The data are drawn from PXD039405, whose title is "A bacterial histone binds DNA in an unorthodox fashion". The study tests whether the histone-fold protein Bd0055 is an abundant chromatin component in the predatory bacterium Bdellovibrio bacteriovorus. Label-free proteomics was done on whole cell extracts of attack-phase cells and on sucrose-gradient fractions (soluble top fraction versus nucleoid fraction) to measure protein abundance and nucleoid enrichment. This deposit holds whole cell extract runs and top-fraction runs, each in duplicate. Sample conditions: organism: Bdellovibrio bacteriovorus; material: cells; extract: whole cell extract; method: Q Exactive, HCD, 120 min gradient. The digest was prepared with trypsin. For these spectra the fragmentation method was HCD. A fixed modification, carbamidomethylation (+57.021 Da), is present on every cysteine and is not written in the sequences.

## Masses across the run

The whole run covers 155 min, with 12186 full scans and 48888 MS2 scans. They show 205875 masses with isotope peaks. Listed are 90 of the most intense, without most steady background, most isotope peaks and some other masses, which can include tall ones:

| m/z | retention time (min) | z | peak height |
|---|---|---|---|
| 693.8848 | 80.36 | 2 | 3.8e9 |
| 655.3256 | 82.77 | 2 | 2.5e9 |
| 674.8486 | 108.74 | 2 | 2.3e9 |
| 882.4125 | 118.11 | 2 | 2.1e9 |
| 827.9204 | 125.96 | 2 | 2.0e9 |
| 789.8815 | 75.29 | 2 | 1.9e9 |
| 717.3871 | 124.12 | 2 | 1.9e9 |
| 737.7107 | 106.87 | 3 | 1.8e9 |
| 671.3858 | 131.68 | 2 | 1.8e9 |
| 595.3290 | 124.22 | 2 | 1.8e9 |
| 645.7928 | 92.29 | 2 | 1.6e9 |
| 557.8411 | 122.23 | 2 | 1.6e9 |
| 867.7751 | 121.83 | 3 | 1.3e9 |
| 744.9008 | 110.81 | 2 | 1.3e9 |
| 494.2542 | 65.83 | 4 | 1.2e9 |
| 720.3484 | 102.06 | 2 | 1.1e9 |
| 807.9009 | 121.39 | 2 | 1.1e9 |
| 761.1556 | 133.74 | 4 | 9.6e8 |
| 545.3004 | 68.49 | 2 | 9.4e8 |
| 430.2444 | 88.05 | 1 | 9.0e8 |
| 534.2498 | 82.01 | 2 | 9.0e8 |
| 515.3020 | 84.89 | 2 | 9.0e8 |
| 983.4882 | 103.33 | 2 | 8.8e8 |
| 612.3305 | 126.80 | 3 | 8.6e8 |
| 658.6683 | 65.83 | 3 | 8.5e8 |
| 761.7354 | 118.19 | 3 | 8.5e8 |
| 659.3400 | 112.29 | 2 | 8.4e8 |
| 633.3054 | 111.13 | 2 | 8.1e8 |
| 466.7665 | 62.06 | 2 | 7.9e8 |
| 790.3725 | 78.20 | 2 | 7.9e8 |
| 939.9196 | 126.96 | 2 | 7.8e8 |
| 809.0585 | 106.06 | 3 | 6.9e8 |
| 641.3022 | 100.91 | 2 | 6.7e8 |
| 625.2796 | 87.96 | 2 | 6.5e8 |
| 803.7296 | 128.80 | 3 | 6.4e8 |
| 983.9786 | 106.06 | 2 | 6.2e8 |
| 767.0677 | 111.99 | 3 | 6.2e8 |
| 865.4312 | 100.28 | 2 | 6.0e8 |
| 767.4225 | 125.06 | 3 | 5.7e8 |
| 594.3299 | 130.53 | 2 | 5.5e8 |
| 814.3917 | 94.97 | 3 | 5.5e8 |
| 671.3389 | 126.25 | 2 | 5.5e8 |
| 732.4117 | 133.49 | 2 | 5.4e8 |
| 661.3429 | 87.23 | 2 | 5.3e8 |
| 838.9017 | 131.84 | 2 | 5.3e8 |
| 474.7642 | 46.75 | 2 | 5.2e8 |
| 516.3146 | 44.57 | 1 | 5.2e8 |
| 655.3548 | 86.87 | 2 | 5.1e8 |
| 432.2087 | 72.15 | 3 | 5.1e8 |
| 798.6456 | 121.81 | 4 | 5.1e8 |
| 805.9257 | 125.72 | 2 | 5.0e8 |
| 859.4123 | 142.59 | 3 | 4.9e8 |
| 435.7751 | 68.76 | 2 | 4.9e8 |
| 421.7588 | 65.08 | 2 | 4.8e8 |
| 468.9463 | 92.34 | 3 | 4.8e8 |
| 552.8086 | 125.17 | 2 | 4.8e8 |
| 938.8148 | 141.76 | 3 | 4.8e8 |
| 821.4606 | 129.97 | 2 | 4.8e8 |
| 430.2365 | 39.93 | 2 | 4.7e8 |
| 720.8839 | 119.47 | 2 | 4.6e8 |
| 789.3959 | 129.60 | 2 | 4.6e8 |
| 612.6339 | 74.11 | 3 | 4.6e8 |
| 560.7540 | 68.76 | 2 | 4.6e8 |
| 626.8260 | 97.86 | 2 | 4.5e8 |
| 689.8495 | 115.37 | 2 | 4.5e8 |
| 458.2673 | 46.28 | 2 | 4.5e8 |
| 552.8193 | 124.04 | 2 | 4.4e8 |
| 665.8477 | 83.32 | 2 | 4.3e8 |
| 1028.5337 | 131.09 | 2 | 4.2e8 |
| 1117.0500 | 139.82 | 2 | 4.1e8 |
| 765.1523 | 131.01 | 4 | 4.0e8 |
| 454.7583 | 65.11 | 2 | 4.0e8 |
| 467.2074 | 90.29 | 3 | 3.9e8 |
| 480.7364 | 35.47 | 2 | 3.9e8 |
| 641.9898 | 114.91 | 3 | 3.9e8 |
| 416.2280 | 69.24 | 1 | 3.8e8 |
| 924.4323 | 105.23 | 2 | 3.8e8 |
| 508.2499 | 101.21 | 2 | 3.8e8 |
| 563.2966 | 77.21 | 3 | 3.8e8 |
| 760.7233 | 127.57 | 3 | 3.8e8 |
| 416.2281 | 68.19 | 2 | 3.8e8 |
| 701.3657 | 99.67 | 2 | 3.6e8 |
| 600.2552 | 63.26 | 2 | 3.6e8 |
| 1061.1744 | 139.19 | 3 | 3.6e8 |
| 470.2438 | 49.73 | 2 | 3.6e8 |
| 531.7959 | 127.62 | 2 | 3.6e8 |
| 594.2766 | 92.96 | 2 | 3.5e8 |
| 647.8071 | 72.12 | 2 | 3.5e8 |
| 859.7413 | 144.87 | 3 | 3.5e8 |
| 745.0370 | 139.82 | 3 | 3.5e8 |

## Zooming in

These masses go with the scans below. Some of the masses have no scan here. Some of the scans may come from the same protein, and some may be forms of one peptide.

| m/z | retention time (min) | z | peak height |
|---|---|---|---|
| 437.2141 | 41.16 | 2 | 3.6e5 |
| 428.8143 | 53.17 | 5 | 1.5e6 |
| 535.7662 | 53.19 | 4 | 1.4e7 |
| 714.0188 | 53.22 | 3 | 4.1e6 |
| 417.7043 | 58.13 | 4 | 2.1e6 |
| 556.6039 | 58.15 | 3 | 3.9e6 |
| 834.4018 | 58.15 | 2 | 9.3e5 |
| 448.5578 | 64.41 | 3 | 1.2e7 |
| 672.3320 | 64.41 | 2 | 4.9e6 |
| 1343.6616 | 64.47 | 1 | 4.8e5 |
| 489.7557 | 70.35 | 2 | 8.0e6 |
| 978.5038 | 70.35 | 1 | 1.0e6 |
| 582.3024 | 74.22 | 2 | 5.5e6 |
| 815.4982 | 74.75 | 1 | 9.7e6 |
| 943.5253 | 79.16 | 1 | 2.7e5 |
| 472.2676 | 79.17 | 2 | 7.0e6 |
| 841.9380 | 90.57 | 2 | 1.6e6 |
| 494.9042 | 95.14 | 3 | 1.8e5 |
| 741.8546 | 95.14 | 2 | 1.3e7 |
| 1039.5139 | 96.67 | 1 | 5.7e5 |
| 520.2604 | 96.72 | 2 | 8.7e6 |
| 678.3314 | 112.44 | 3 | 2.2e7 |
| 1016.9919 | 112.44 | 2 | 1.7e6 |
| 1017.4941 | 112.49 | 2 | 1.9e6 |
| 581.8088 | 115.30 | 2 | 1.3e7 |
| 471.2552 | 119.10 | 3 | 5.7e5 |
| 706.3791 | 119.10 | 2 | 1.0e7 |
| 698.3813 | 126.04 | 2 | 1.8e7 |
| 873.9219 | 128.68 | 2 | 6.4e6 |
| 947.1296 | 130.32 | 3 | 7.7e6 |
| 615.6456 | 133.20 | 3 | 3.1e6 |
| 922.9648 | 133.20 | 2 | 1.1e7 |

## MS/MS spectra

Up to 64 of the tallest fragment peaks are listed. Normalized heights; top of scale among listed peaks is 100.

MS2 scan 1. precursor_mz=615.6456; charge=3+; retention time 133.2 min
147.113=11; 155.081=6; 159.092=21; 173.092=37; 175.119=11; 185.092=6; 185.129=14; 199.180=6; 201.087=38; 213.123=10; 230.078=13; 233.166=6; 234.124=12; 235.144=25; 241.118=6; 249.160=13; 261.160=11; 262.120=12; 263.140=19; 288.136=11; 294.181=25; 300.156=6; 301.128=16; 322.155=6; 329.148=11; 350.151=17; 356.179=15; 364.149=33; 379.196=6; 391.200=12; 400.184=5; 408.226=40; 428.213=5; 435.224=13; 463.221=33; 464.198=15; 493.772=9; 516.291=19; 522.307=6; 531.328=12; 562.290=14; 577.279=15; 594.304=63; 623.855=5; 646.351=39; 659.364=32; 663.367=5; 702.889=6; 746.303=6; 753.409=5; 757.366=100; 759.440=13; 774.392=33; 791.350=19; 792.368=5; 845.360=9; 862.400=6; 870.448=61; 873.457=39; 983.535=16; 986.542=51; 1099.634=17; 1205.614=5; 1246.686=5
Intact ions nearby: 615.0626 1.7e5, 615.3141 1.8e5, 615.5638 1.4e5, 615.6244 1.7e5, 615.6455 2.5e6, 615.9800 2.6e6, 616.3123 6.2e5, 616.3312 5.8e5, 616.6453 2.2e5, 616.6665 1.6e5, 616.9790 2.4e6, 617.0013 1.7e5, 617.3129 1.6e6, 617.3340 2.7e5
Putative peptide: AEYVVNDALLYWNFK
Reliability: 0.99
Other candidates: none
Source protein: Uncharacterized protein (Bd2356, Q6MKN2)
What each peak is: 757.366 y5+; 594.304 y4+; 870.448 y6+; 408.226 y3+; 201.087 b2+; 173.092 a2+; 463.221 b4+; 364.149 b3+; 235.144 YV-CO internal; 294.181 y2+; 159.092 imm(W); 791.350 b7+; 263.140 YV internal; 350.151 YW internal; 301.128 WN internal; 983.535 y7+; 577.279 y4-NH3+; 185.129 AL internal; 562.290 b5+; 435.224 a4+; 230.078 ND internal; 234.124 NF-CO internal; 262.120 NF internal; 391.200 y3-NH3+; 147.113 y1+; 329.148 VND internal; 845.360 b8-NH3+; 322.155 YW-CO internal; 300.156 DAL internal; 862.400 b8+; 400.184 VNDA internal; 428.213 VVND internal

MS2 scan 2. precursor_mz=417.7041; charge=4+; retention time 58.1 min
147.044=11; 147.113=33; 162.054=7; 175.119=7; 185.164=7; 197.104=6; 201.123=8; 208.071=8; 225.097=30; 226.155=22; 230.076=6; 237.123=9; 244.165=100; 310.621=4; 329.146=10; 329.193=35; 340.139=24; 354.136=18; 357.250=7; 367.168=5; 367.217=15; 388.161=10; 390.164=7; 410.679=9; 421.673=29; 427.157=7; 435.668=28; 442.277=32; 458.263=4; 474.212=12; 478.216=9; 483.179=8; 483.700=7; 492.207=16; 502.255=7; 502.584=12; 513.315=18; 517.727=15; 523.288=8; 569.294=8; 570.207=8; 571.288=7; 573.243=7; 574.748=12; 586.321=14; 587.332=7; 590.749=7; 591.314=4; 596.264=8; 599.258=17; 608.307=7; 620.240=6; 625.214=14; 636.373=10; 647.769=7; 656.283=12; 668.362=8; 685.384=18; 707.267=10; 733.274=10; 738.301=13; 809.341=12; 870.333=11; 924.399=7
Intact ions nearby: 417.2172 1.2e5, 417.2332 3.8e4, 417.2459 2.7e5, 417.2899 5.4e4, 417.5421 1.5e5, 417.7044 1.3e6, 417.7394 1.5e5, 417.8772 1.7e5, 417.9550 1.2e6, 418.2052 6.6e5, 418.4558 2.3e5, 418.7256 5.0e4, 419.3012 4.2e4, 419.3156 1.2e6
Putative peptide: YSHNACHLVDNLPK
Reliability: 0.99
Other candidates: none
Source protein: Uncharacterized protein (Bd2356, Q6MKN2)
What each peak is: 244.165 y2+; 147.113 y1+; 435.668 b7++; 226.155 y2-H2O+; 685.384 y6+; 599.258 b10++; 492.207 b8++; 586.321 y5+; 656.283 b11++; 870.333 b7+; 388.161 b3+; 733.274 b6+; 329.146 VDN internal; 483.179 HNAC internal; 569.294 y5-NH3+; 668.362 y6-NH3+; 483.700 b8-NH3++; 427.157 b7-NH3++; 502.255 y13+++; 590.749 b10-NH3++; 573.243 b5+; 357.250 y3+; 647.769 b11-NH3++

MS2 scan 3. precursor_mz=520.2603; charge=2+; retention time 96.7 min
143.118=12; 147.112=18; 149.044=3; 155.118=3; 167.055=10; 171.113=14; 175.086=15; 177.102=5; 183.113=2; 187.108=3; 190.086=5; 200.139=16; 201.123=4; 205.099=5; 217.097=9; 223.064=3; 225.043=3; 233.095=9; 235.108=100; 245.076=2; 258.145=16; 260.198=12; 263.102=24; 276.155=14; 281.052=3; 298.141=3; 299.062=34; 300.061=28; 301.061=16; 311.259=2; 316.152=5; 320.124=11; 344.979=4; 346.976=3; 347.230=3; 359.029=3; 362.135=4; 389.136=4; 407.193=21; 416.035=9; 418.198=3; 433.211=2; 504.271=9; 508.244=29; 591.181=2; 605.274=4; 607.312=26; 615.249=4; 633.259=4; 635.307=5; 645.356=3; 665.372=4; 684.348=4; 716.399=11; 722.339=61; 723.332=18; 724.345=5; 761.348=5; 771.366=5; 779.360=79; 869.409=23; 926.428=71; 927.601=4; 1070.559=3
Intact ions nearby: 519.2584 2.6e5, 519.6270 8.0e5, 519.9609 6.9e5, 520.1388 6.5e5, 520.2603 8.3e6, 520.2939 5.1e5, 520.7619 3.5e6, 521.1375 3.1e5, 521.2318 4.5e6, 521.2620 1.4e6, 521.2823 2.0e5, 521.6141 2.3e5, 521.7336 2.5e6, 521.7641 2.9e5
Putative peptide: LGFDVTMEK
Reliability: 0.99
Other candidates: none
Source protein: Uncharacterized protein (Bd2356, Q6MKN2)
What each peak is: 926.428 y8+; 722.339 y6+; 508.244 y4+; 607.312 y5+; 869.409 y7+; 407.193 y3+; 147.112 y1+; 258.145 y2-H2O+; 171.113 b2+; 276.155 y2+; 143.118 a2+; 320.124 GFD internal; 316.152 DVT internal; 298.141 DVT-H2O internal; 433.211 b4+

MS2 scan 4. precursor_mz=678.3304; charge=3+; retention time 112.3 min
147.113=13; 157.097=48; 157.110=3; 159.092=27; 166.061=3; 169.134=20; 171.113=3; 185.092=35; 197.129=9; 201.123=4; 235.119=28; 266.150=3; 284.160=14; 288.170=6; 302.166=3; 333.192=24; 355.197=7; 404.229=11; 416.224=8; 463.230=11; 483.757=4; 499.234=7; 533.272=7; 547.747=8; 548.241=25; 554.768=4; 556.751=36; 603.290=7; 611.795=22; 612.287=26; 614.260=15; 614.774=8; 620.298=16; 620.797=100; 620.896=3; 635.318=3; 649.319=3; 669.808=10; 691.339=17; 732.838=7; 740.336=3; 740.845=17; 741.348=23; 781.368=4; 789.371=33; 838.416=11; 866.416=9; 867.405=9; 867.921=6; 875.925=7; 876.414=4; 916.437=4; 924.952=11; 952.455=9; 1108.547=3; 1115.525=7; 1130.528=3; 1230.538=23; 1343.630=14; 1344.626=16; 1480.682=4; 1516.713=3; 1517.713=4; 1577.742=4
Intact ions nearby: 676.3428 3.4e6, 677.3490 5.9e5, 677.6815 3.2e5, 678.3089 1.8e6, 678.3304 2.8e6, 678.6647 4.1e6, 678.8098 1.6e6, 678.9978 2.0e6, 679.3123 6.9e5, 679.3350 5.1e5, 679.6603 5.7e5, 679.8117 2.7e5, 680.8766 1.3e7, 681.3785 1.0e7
Putative peptide: SPVATPHLDYNFASEAWK
Reliability: 0.99
Other candidates: none
Source protein: Uncharacterized protein (Bd2356, Q6MKN2)
What each peak is: 157.097 a2+; 185.092 b2+; 789.371 y13++; 235.119 PH internal; 159.092 imm(W); 333.192 y2+; 1230.538 y10+; 741.348 y12++ 13C; 169.134 PV-CO internal; 740.845 y12++; 691.339 y6+; 1344.626 y11+ 13C; 620.298 y5+; 1343.630 y11+; 284.160 b3+; 147.113 y1+; 838.416 y7+; 404.229 y3+; 463.230 PHLD internal; 924.952 y16++; 866.416 y15-H2O++; 197.129 PV internal; 952.455 y8+; 533.272 y4+; 1115.525 y9+; 355.197 b4+; 916.437 y16-NH3++; 1577.742 y13+; 1480.682 y12+; 171.113 VA internal; 740.336 PHLDYN internal; 266.150 b3-H2O+; 649.319 y17+++

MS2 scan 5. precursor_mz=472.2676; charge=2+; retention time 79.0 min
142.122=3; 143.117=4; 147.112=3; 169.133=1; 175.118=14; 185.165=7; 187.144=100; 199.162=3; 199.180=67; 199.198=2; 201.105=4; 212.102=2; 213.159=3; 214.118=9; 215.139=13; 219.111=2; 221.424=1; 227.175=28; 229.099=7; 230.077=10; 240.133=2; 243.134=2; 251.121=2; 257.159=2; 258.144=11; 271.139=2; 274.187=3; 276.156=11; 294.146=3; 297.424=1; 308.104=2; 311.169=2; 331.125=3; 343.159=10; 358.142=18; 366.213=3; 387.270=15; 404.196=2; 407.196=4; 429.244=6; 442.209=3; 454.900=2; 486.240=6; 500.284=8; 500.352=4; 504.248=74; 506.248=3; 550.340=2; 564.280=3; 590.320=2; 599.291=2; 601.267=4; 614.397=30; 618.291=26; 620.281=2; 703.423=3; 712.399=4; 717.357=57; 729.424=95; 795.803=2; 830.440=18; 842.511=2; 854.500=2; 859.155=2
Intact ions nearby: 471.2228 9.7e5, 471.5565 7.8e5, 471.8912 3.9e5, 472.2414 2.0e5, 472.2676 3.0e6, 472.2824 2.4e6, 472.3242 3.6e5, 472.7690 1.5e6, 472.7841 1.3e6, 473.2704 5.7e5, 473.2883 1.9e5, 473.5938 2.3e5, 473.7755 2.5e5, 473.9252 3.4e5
Putative peptide: LLVNPMEK
Reliability: 0.99
Other candidates: none
Source protein: Uncharacterized protein (Bd2356, Q6MKN2)
What each peak is: 504.248 y4+; 199.180 a2+; 717.357 y6+; 227.175 b2+; 618.291 y5+; 358.142 PME internal; 830.440 y7+; 258.144 y2-H2O+; 276.156 y2+; 214.118 VN internal; 185.165 LV-CO internal; 229.099 PM internal; 486.240 y4-H2O+; 601.267 y5-NH3+; 407.196 y3+; 201.105 PM-CO internal; 147.112 y1+; 442.209 VNPM internal; 213.159 LV internal; 212.102 NP internal; 311.169 VNP internal
Likely also present: TIDNIIVR (2+, m/z 472.28): 175.118 y1+; 215.139 b2+; 274.187 y2+; 387.270 y3+; 500.352 y4+; 614.397 y5+; 729.424 y6+; 842.511 y7+

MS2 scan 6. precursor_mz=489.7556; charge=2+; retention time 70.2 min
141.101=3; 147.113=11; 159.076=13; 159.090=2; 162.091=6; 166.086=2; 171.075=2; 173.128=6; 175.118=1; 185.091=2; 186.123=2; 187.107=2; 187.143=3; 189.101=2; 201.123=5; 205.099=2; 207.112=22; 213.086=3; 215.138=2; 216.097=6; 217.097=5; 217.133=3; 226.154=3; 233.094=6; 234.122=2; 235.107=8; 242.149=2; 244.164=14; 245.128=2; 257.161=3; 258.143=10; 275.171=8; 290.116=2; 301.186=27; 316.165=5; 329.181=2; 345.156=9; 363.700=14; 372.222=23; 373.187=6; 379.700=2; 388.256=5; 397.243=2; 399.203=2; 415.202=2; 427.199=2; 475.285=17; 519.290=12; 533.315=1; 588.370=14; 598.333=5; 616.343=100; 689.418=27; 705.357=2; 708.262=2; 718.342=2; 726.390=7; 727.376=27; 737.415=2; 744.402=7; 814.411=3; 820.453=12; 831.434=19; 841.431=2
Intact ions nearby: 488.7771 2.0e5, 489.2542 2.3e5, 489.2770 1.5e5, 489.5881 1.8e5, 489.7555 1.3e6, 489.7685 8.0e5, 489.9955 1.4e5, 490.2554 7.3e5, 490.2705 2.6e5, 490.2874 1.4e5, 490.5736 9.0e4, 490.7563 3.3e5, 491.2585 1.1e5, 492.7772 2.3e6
Putative peptide: FSQPFAGPK
Reliability: 0.99
Other candidates: none
Source protein: Uncharacterized protein (Bd2356, Q6MKN2)
What each peak is: 616.343 y6+; 727.376 y7-NH3+; 301.186 y3+; 372.222 y4+; 207.112 a2+; 831.434 y8+; 244.164 y2+; 519.290 y5+; 147.113 y1+; 345.156 b3-H2O+; 235.107 b2+; 744.402 y7+; 373.187 QPF internal; 216.097 SQ internal; 217.097 b2-H2O+; 316.165 PFA internal; 217.133 PF-CO internal; 226.154 y2-H2O+; 814.411 y8-NH3+; 245.128 PF internal

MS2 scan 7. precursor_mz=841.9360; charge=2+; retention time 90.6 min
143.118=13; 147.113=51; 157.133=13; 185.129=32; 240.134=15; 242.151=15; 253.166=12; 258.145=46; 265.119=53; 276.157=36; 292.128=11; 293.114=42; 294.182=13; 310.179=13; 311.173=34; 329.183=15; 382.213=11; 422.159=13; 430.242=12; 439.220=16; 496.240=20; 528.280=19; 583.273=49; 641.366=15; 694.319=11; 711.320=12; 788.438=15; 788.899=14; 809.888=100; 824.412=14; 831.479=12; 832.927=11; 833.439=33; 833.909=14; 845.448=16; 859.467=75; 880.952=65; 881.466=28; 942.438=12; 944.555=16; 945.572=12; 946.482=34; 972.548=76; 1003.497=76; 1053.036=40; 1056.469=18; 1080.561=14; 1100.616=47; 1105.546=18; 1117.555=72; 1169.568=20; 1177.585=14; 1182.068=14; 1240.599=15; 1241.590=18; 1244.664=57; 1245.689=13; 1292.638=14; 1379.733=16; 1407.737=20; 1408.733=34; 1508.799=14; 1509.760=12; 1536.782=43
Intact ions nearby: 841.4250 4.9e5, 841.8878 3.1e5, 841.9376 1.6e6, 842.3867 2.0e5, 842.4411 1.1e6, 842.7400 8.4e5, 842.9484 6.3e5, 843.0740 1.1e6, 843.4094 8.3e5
Putative peptide: IREEIFALQSGYEK
Reliability: 0.90
Other candidates: none
Source protein: Uncharacterized protein (Bd2356, Q6MKN2)
What each peak is: 972.548 b8+; 859.467 b7+; 1244.664 b11+; 147.113 y1+; 583.273 y5+; 1100.616 b9+; 258.145 y2-H2O+; 1536.782 b13+; 276.157 y2+; 311.173 LQS-H2O internal; 1408.733 b12+ 13C; 833.439 precursor-NH3++; 1407.737 b12+; 496.240 y4+; 528.280 b4+; 1379.733 a12+; 944.555 a8+; 439.220 y3+; 329.183 LQS internal; 641.366 b5+; 788.438 b6+; 824.412 y7+; 430.242 b7++; 253.166 b2-NH3+; 831.479 a7+; 711.320 y6+; 382.213 b3-NH3+; 832.927 precursor-H2O++

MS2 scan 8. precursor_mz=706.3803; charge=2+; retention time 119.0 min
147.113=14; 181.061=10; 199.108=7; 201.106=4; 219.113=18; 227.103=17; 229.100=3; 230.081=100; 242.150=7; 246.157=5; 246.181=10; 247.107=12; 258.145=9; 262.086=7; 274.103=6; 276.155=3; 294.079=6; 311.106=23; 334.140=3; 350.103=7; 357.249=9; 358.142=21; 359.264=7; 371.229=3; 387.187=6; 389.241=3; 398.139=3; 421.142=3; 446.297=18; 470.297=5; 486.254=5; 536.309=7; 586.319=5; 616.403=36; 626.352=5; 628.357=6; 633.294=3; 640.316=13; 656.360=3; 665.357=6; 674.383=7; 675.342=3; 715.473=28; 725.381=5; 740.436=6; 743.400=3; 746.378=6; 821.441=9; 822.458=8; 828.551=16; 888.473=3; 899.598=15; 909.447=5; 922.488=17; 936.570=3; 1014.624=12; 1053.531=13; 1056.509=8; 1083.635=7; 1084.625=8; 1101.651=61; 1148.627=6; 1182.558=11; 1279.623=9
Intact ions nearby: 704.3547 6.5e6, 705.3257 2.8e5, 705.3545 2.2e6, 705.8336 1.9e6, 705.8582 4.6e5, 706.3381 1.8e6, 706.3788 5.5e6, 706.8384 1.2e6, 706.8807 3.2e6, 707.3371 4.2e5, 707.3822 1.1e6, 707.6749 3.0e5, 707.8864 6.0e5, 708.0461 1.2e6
Putative peptide: YM(ox)SDALVGLSLVK
Reliability: 0.99
Other candidates: none
Source protein: Uncharacterized protein (Bd2356, Q6MKN2)
What each peak is: 1101.651 y11+; 616.403 y6+; 715.473 y7+; 311.106 b2+; 446.297 y4+; 828.551 y8+; 899.598 y9+; 147.113 y1+; 247.107 b2-CH4SO+; 1014.624 y10+; 246.181 y2+; 258.145 GLS internal; 1084.625 y11-NH3+; 1083.635 y11-H2O+; 674.383 precursor-CH4SO++; 359.264 y3+; 350.103 M(ox)SD internal; 274.103 SDA internal; 387.187 SDAL internal; 421.142 M(ox)SDA internal; 398.139 b3+; 334.140 b3-CH4SO+; 371.229 GLSL internal

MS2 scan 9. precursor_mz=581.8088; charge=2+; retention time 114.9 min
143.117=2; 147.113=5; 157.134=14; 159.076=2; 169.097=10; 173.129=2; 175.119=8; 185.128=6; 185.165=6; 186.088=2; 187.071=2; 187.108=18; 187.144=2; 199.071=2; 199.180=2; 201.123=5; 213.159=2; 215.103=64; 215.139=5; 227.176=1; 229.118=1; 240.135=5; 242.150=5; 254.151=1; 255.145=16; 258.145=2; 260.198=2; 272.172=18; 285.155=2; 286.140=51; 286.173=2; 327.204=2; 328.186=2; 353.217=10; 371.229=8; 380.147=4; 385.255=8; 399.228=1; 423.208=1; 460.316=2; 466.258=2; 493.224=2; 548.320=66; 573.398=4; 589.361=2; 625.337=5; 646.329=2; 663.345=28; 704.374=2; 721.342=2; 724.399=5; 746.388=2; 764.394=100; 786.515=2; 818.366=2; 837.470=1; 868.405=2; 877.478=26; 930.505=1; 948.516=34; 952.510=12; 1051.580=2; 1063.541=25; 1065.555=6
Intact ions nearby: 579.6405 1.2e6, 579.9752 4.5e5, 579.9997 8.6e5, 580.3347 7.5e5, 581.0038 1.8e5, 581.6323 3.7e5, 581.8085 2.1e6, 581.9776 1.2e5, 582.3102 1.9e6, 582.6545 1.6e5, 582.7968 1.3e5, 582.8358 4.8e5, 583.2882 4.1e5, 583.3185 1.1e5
Putative peptide: VDAITDYLPR
Reliability: 0.99
Other candidates: none
Source protein: Uncharacterized protein (Bd2356, Q6MKN2)
What each peak is: 764.394 y6+; 548.320 y4+; 215.103 b2+; 286.140 b3+; 948.516 y8+; 663.345 y5+; 877.478 y7+; 1063.541 y9+; 187.108 a2+; 272.172 y2+; 255.145 y2-NH3+; 157.134 AI-CO internal; 175.119 y1+; 385.255 y3+; 371.229 a4+; 185.128 AI internal; 215.139 IT internal; 380.147 TDY internal; 187.071 DA internal; 187.144 IT-CO internal; 746.388 y6-H2O+; 258.145 a3+; 159.076 DA-CO internal; 930.505 y8-H2O+; 399.228 b4+

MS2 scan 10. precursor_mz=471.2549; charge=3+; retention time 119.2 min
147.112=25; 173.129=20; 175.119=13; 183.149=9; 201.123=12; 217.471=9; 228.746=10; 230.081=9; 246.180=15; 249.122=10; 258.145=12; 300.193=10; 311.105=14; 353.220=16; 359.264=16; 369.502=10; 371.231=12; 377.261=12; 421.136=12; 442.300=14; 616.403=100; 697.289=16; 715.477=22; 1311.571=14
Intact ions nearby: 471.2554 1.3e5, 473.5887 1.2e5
Same neutral mass as scan 8, at another charge and at about the same time. Shared peaks include that scan's b2+, y1+, y2+, y3+, y6+ and y7+.
Putative peptide: YM(ox)SDALVGLSLVK
Reliability: 0.99
Other candidates: none
Source protein: Uncharacterized protein (Bd2356, Q6MKN2)
What each peak is: 616.403 y6+; 147.112 y1+; 715.477 y7+; 173.129 LS-CO internal; 697.289 b6+; 359.264 y3+; 246.180 y2+; 311.105 b2+; 258.145 GLS internal; 421.136 M(ox)SDA internal; 371.231 GLSL internal; 201.123 LS internal; 300.193 y6-NH3++

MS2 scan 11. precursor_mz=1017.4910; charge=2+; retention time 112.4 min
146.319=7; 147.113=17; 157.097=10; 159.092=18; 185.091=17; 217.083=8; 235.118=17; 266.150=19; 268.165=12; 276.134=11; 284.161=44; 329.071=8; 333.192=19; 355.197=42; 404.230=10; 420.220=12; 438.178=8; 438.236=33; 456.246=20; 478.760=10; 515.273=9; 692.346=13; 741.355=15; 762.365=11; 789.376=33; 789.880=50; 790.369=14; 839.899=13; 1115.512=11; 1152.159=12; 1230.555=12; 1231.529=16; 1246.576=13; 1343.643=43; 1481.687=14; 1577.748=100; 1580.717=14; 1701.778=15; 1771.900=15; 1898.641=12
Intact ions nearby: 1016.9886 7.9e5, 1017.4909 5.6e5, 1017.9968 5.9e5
Putative peptide: SPVATPHLDYNFASEAWK picked at isotope +1
Reliability: 0.99
Other candidates: none
Source protein: Uncharacterized protein (Bd2356, Q6MKN2)
What each peak is: 1577.748 y13+; 789.880 y13++ 13C; 284.161 b3+; 1343.643 y11+; 355.197 b4+; 438.236 b5-H2O+; 789.376 y13++; 456.246 b5+; 333.192 y2+; 266.150 b3-H2O+; 159.092 imm(W); 185.091 b2+; 235.118 PH internal; 147.113 y1+; 839.899 y14++; 1230.555 y10+; 268.165 PVA internal; 1115.512 y9+; 157.097 a2+; 404.230 y3+; 217.083 SE internal

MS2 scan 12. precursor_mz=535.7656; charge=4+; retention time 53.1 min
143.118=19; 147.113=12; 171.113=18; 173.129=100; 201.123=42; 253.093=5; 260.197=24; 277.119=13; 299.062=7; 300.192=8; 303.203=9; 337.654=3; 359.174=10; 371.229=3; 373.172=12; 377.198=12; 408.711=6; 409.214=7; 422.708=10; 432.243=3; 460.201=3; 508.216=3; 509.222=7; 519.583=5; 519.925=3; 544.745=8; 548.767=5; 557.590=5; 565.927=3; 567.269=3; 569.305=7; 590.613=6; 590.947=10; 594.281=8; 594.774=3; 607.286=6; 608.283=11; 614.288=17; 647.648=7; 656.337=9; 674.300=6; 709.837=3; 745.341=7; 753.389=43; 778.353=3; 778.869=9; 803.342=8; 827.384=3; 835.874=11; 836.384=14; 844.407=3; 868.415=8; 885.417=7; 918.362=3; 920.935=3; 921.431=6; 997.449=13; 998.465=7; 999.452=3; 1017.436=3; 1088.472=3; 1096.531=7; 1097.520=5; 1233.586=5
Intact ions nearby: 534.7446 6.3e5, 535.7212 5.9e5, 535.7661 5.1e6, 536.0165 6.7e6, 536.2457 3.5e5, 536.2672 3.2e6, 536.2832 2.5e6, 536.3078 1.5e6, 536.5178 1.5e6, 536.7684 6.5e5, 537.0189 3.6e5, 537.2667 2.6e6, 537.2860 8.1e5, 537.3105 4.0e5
Putative peptide: SLVAVDHNAHVEDPSHEGVK
Reliability: 0.99
Other candidates: none
Source protein: Uncharacterized protein (Bd2356, Q6MKN2)
What each peak is: 173.129 a2+; 753.389 y7+; 201.123 b2+; 143.118 VA-CO internal; 171.113 VA internal; 614.288 y17+++; 997.449 y9+; 147.113 y1+; 377.198 y7++; 835.874 y15++; 590.947 y16+++ 13C; 656.337 y6+; 303.203 y3+; 300.192 b3+; 868.415 y8+; 1096.531 y10+; 885.417 y16++; 569.305 y5+; 921.431 y17++ 13C; 607.286 PSHEGV internal; 590.613 y16+++; 557.590 y15+++; 548.767 y10++; 1233.586 y11+; 253.093 DH internal; 432.243 y4+; 508.216 PSHEG internal; 920.935 y17++; 709.837 y13++; 371.229 b4+; 460.201 HNAH internal

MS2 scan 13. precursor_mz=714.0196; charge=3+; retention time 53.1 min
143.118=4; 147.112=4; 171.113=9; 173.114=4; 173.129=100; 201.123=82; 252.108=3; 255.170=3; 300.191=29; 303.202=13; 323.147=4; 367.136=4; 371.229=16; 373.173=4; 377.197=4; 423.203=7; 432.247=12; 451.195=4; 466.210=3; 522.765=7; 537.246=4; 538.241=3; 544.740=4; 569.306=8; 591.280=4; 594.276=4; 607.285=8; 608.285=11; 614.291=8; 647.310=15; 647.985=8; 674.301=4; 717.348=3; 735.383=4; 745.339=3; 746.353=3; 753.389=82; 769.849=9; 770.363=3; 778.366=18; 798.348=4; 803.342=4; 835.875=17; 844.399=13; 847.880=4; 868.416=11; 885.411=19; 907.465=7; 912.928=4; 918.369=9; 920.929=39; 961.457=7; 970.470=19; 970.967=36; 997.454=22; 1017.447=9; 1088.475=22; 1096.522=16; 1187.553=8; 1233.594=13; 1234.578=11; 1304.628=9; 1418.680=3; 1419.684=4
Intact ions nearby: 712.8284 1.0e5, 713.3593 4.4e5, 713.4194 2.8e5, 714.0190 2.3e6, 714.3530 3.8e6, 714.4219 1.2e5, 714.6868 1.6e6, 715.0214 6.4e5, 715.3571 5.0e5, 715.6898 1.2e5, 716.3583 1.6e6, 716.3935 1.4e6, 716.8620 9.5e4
The same neutral mass as scan 12, at another charge and at about the same time. Shared peaks include that scan's y8+, y9+, y10+, y11+, y15++, y16++, y17++ and y17+++.
Putative peptide: SLVAVDHNAHVEDPSHEGVK
Reliability: 0.99
Other candidates: none
Source protein: Uncharacterized protein (Bd2356, Q6MKN2)
What each peak is: 173.129 a2+; 201.123 b2+; 753.389 y7+; 920.929 y17++; 970.967 y18++ 13C; 300.191 b3+; 997.454 y9+; 885.411 y16++; 970.470 y18++; 778.366 y14++; 835.875 y15++; 1096.522 y10+; 371.229 b4+; 647.310 y18+++; 1233.594 y11+; 303.202 y3+; 432.247 y4+; 608.285 y11-H2O++; 868.416 y8+; 171.113 VA internal; 769.849 y14-NH3++; 1304.628 y12+; 569.306 y5+; 607.285 PSHEGV internal; 614.291 y17+++; 907.465 b9+; 522.765 b10++; 961.457 y18-H2O++; 147.112 y1+; 143.118 VA-CO internal; 377.197 y7++; 735.383 y7-H2O+; 367.136 DHN internal; 451.195 PSHE internal; 323.147 HNA internal; 1419.684 y13+ 13C; 1418.680 y13+; 252.108 HN internal

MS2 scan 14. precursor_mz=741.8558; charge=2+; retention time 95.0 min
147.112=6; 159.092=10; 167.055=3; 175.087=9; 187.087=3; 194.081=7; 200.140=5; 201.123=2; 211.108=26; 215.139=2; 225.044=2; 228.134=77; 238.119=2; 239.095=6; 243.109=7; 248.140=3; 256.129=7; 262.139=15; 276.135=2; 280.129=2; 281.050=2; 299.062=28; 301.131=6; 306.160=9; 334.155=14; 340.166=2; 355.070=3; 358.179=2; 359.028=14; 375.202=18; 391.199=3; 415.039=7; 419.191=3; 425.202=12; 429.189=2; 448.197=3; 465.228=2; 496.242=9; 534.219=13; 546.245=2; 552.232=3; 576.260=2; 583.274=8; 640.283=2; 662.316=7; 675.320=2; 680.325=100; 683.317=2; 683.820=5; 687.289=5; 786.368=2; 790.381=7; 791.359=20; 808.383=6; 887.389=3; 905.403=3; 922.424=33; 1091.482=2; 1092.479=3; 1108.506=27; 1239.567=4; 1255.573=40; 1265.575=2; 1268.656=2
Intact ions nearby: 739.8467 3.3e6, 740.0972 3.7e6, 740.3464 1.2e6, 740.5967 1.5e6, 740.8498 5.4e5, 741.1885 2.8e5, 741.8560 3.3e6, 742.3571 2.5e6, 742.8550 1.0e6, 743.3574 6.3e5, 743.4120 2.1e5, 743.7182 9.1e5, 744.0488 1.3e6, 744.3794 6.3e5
Putative peptide: VQFWNQPSAYDK
Reliability: 0.99
Other candidates: none
Source protein: Uncharacterized protein (Bd2356, Q6MKN2)
What each peak is: 680.325 y6+; 228.134 b2+; 1255.573 y10+; 922.424 y8+; 1108.506 y9+; 211.108 b2-NH3+; 791.359 y7-NH3+; 375.202 b3+; 262.139 y2+; 334.155 FW internal; 534.219 PSAYD internal; 425.202 y3+; 159.092 imm(W); 306.160 FW-CO internal; 496.242 y4+; 583.274 y5+; 243.109 NQ internal; 256.129 PSA internal; 662.316 y6-H2O+; 301.131 WN internal; 147.112 y1+; 808.383 y7+; 200.140 a2+; 248.140 QF-CO internal; 905.403 y8-NH3+; 448.197 FWN internal; 419.191 PSAY internal; 576.260 QFWN internal; 358.179 b3-NH3+; 683.317 y11-H2O++; 675.320 b5+; 1091.482 y9-NH3+; 276.135 QF internal; 238.119 PSA-H2O internal; 429.189 WNQ internal; 546.245 y9-NH3++

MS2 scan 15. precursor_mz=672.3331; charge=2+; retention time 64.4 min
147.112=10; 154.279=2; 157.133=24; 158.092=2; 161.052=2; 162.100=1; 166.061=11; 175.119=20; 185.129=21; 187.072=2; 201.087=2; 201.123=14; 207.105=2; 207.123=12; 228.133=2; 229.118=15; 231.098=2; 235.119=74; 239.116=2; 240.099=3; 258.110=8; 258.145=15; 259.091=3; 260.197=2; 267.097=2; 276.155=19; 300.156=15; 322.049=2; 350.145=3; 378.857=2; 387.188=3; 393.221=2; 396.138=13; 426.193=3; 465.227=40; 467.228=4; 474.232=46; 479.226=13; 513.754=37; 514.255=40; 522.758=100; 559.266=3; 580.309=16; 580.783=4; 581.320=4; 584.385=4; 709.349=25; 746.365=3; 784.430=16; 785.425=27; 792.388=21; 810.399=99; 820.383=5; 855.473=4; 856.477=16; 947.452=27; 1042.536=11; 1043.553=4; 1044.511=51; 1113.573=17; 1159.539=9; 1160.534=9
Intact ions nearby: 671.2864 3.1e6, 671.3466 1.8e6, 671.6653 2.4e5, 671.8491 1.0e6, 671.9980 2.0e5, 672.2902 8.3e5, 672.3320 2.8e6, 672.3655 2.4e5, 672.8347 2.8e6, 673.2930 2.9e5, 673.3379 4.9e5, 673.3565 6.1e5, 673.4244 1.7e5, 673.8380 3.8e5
Putative peptide: ALDPHTELYER
Reliability: 0.99
Other candidates: none
Source protein: Uncharacterized protein (Bd2356, Q6MKN2)
What each peak is: 522.758 y8++; 810.399 y6+; 235.119 PH internal; 1044.511 y8+; 474.232 y7++; 514.255 y8-H2O++ 13C; 465.227 y7-H2O++; 513.754 y8-H2O++; 947.452 y7+; 709.349 y5+; 157.133 a2+; 185.129 b2+; 792.388 y6-H2O+; 175.119 y1+; 580.309 y4+; 229.118 LD internal; 300.156 b3+; 201.123 LD-CO internal; 207.123 PH-CO internal; 1160.534 y9+ 13C; 1159.539 y9+; 467.228 y3+; 350.145 DPH internal; 158.092 y1-NH3+; 231.098 TE internal

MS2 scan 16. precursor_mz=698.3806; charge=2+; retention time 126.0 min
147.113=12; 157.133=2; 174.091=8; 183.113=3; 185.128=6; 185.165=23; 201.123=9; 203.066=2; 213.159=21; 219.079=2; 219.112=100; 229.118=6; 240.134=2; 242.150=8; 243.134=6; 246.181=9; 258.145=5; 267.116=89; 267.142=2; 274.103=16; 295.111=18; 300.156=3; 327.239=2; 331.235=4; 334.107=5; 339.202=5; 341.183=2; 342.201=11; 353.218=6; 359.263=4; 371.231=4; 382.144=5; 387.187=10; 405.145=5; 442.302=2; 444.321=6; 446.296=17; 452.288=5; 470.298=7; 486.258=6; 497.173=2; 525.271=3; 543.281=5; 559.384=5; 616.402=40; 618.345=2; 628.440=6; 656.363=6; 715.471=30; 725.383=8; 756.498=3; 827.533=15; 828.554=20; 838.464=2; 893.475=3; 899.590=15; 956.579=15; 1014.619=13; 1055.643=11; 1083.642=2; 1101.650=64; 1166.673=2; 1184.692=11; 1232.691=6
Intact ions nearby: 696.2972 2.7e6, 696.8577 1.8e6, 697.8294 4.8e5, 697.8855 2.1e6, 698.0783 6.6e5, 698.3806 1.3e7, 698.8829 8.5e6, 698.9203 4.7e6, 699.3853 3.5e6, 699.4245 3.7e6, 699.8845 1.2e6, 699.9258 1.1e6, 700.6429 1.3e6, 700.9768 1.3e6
Compared with scan 10, this peptide measures about 16.00 Da lighter. Shared peaks include scan 10's y1+, y2+, y3+, y6+ and y7+. Moved by the same mass: that scan's b2+ to 295.111.
Putative peptide: YMSDALVGLSLVK
Reliability: 0.99
Other candidates: none
Source protein: Uncharacterized protein (Bd2356, Q6MKN2)
What each peak is: 267.116 a2+; 1101.650 y11+; 616.402 y6+; 715.471 y7+; 828.554 y8+; 295.111 b2+; 446.296 y4+; 274.103 SDA internal; 899.590 y9+; 1014.619 y10+; 147.113 y1+; 387.187 SDAL internal; 246.181 y2+; 201.123 LS internal; 1232.691 y12+; 185.128 AL internal; 405.145 MSDA internal; 258.145 GLS internal; 382.144 b3+; 334.107 MSD internal; 559.384 y5+; 371.231 GLSL internal; 359.263 y3+; 300.156 DAL internal; 183.113 LS-H2O internal; 1083.642 y11-H2O+; 219.079 MS internal; 240.134 GLS-H2O internal; 157.133 AL-CO internal; 203.066 SD internal; 497.173 b4+
Likely also present: VLEVEAQAILALK (2+, m/z 698.92): 213.159 b2+; 331.235 y3+; 342.201 b3+; 444.321 y4+; 628.440 y6+; 756.498 y7+; 827.533 y8+; 956.579 y9+; 1055.643 y10+; 1184.692 y11+

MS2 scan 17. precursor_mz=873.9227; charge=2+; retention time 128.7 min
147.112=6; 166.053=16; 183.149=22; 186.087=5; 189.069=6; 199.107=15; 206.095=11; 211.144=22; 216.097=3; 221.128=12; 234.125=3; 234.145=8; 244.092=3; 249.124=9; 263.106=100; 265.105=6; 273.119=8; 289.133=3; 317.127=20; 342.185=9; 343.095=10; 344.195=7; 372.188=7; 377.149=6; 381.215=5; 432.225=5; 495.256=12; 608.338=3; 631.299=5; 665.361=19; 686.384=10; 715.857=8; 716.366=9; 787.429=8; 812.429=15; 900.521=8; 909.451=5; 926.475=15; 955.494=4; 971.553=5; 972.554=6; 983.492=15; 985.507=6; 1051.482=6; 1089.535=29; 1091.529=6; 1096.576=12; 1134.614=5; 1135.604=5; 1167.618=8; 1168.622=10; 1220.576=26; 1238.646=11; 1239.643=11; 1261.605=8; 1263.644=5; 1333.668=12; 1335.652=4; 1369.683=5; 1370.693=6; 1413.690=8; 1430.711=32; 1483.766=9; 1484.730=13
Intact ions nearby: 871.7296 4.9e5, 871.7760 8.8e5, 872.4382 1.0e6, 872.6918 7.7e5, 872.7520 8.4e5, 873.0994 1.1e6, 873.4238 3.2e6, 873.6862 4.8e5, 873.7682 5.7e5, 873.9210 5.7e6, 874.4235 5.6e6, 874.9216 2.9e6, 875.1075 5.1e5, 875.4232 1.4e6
Putative peptide: MGQPLMYNFGLNFSK
Reliability: 0.99
Other candidates: none
Source protein: Uncharacterized protein (Bd2356, Q6MKN2)
What each peak is: 1430.711 y12+; 1089.535 y9+; 1220.576 y10+; 317.127 b3+; 665.361 y6+; 812.429 y7+; 926.475 y8+; 495.256 y4+; 1333.668 y11+; 342.185 PLM internal; 715.857 y12++; 1413.690 y12-NH3+; 234.145 y2+; 189.069 b2+; 147.112 y1+; 381.215 y3+; 909.451 y8-NH3+; 432.225 NFGL internal; 608.338 y5+; 289.133 a3+

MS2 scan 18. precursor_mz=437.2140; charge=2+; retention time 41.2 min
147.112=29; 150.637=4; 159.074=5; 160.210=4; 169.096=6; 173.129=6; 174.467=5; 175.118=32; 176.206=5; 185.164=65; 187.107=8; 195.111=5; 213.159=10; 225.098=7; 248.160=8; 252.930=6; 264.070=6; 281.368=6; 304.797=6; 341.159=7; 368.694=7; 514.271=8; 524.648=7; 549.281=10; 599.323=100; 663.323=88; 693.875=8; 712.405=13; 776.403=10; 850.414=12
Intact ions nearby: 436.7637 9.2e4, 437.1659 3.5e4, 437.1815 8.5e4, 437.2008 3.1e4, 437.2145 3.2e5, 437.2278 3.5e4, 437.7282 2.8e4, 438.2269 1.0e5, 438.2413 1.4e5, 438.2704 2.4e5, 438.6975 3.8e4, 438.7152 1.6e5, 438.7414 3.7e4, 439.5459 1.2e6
Putative peptide: no confident match

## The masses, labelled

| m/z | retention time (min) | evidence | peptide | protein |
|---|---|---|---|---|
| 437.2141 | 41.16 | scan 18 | unassigned | - |
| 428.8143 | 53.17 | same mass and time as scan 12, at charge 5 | SLVAVDHNAHVEDPSHEGVK | Uncharacterized protein (Q6MKN2) |
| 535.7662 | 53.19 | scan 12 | SLVAVDHNAHVEDPSHEGVK | Uncharacterized protein (Q6MKN2) |
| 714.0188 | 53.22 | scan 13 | SLVAVDHNAHVEDPSHEGVK | Uncharacterized protein (Q6MKN2) |
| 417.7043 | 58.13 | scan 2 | YSHNACHLVDNLPK | Uncharacterized protein (Q6MKN2) |
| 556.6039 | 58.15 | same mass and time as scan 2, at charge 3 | YSHNACHLVDNLPK | Uncharacterized protein (Q6MKN2) |
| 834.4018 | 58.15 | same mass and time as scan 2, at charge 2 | YSHNACHLVDNLPK | Uncharacterized protein (Q6MKN2) |
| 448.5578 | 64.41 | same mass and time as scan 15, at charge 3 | ALDPHTELYER | Uncharacterized protein (Q6MKN2) |
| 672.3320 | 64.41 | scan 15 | ALDPHTELYER | Uncharacterized protein (Q6MKN2) |
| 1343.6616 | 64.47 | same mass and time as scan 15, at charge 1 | ALDPHTELYER | Uncharacterized protein (Q6MKN2) |
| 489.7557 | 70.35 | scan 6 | FSQPFAGPK | Uncharacterized protein (Q6MKN2) |
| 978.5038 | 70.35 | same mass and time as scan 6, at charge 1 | FSQPFAGPK | Uncharacterized protein (Q6MKN2) |
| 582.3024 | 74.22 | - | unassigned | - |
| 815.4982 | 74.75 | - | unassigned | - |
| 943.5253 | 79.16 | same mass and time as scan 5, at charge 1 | LLVNPMEK | Uncharacterized protein (Q6MKN2) |
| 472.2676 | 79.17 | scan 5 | LLVNPMEK | Uncharacterized protein (Q6MKN2) |
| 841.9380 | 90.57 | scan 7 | IREEIFALQSGYEK | Uncharacterized protein (Q6MKN2) |
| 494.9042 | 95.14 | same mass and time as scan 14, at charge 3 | VQFWNQPSAYDK | Uncharacterized protein (Q6MKN2) |
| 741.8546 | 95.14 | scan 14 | VQFWNQPSAYDK | Uncharacterized protein (Q6MKN2) |
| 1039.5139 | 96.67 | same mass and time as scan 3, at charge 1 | LGFDVTMEK | Uncharacterized protein (Q6MKN2) |
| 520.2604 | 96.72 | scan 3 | LGFDVTMEK | Uncharacterized protein (Q6MKN2) |
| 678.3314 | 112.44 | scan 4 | SPVATPHLDYNFASEAWK | Uncharacterized protein (Q6MKN2) |
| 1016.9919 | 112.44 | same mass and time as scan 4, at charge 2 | SPVATPHLDYNFASEAWK | Uncharacterized protein (Q6MKN2) |
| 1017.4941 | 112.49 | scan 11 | SPVATPHLDYNFASEAWK picked at isotope +1 | Uncharacterized protein (Q6MKN2) |
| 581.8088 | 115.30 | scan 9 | VDAITDYLPR | Uncharacterized protein (Q6MKN2) |
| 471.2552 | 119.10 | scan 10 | YM(ox)SDALVGLSLVK | Uncharacterized protein (Q6MKN2) |
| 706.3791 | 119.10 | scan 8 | YM(ox)SDALVGLSLVK | Uncharacterized protein (Q6MKN2) |
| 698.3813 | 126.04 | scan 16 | YMSDALVGLSLVK | Uncharacterized protein (Q6MKN2) |
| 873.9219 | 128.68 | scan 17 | MGQPLMYNFGLNFSK | Uncharacterized protein (Q6MKN2) |
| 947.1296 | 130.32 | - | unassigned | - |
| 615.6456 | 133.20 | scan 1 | AEYVVNDALLYWNFK | Uncharacterized protein (Q6MKN2) |
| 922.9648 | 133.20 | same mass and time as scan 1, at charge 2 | AEYVVNDALLYWNFK | Uncharacterized protein (Q6MKN2) |

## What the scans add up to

- Scans 1, 2, 3, 4, 5, 6, 7, 8, 9, 10, 11, 12, 13, 14, 15, 16 and 17: 13 peptides of Uncharacterized protein (Bd2356, Q6MKN2). These scans cover residues 8-16, 25-36, 45-57, 64-92, 151-165, 183-227, 229-237, 246-253, 258-271 and 305-318 of its 352 residues.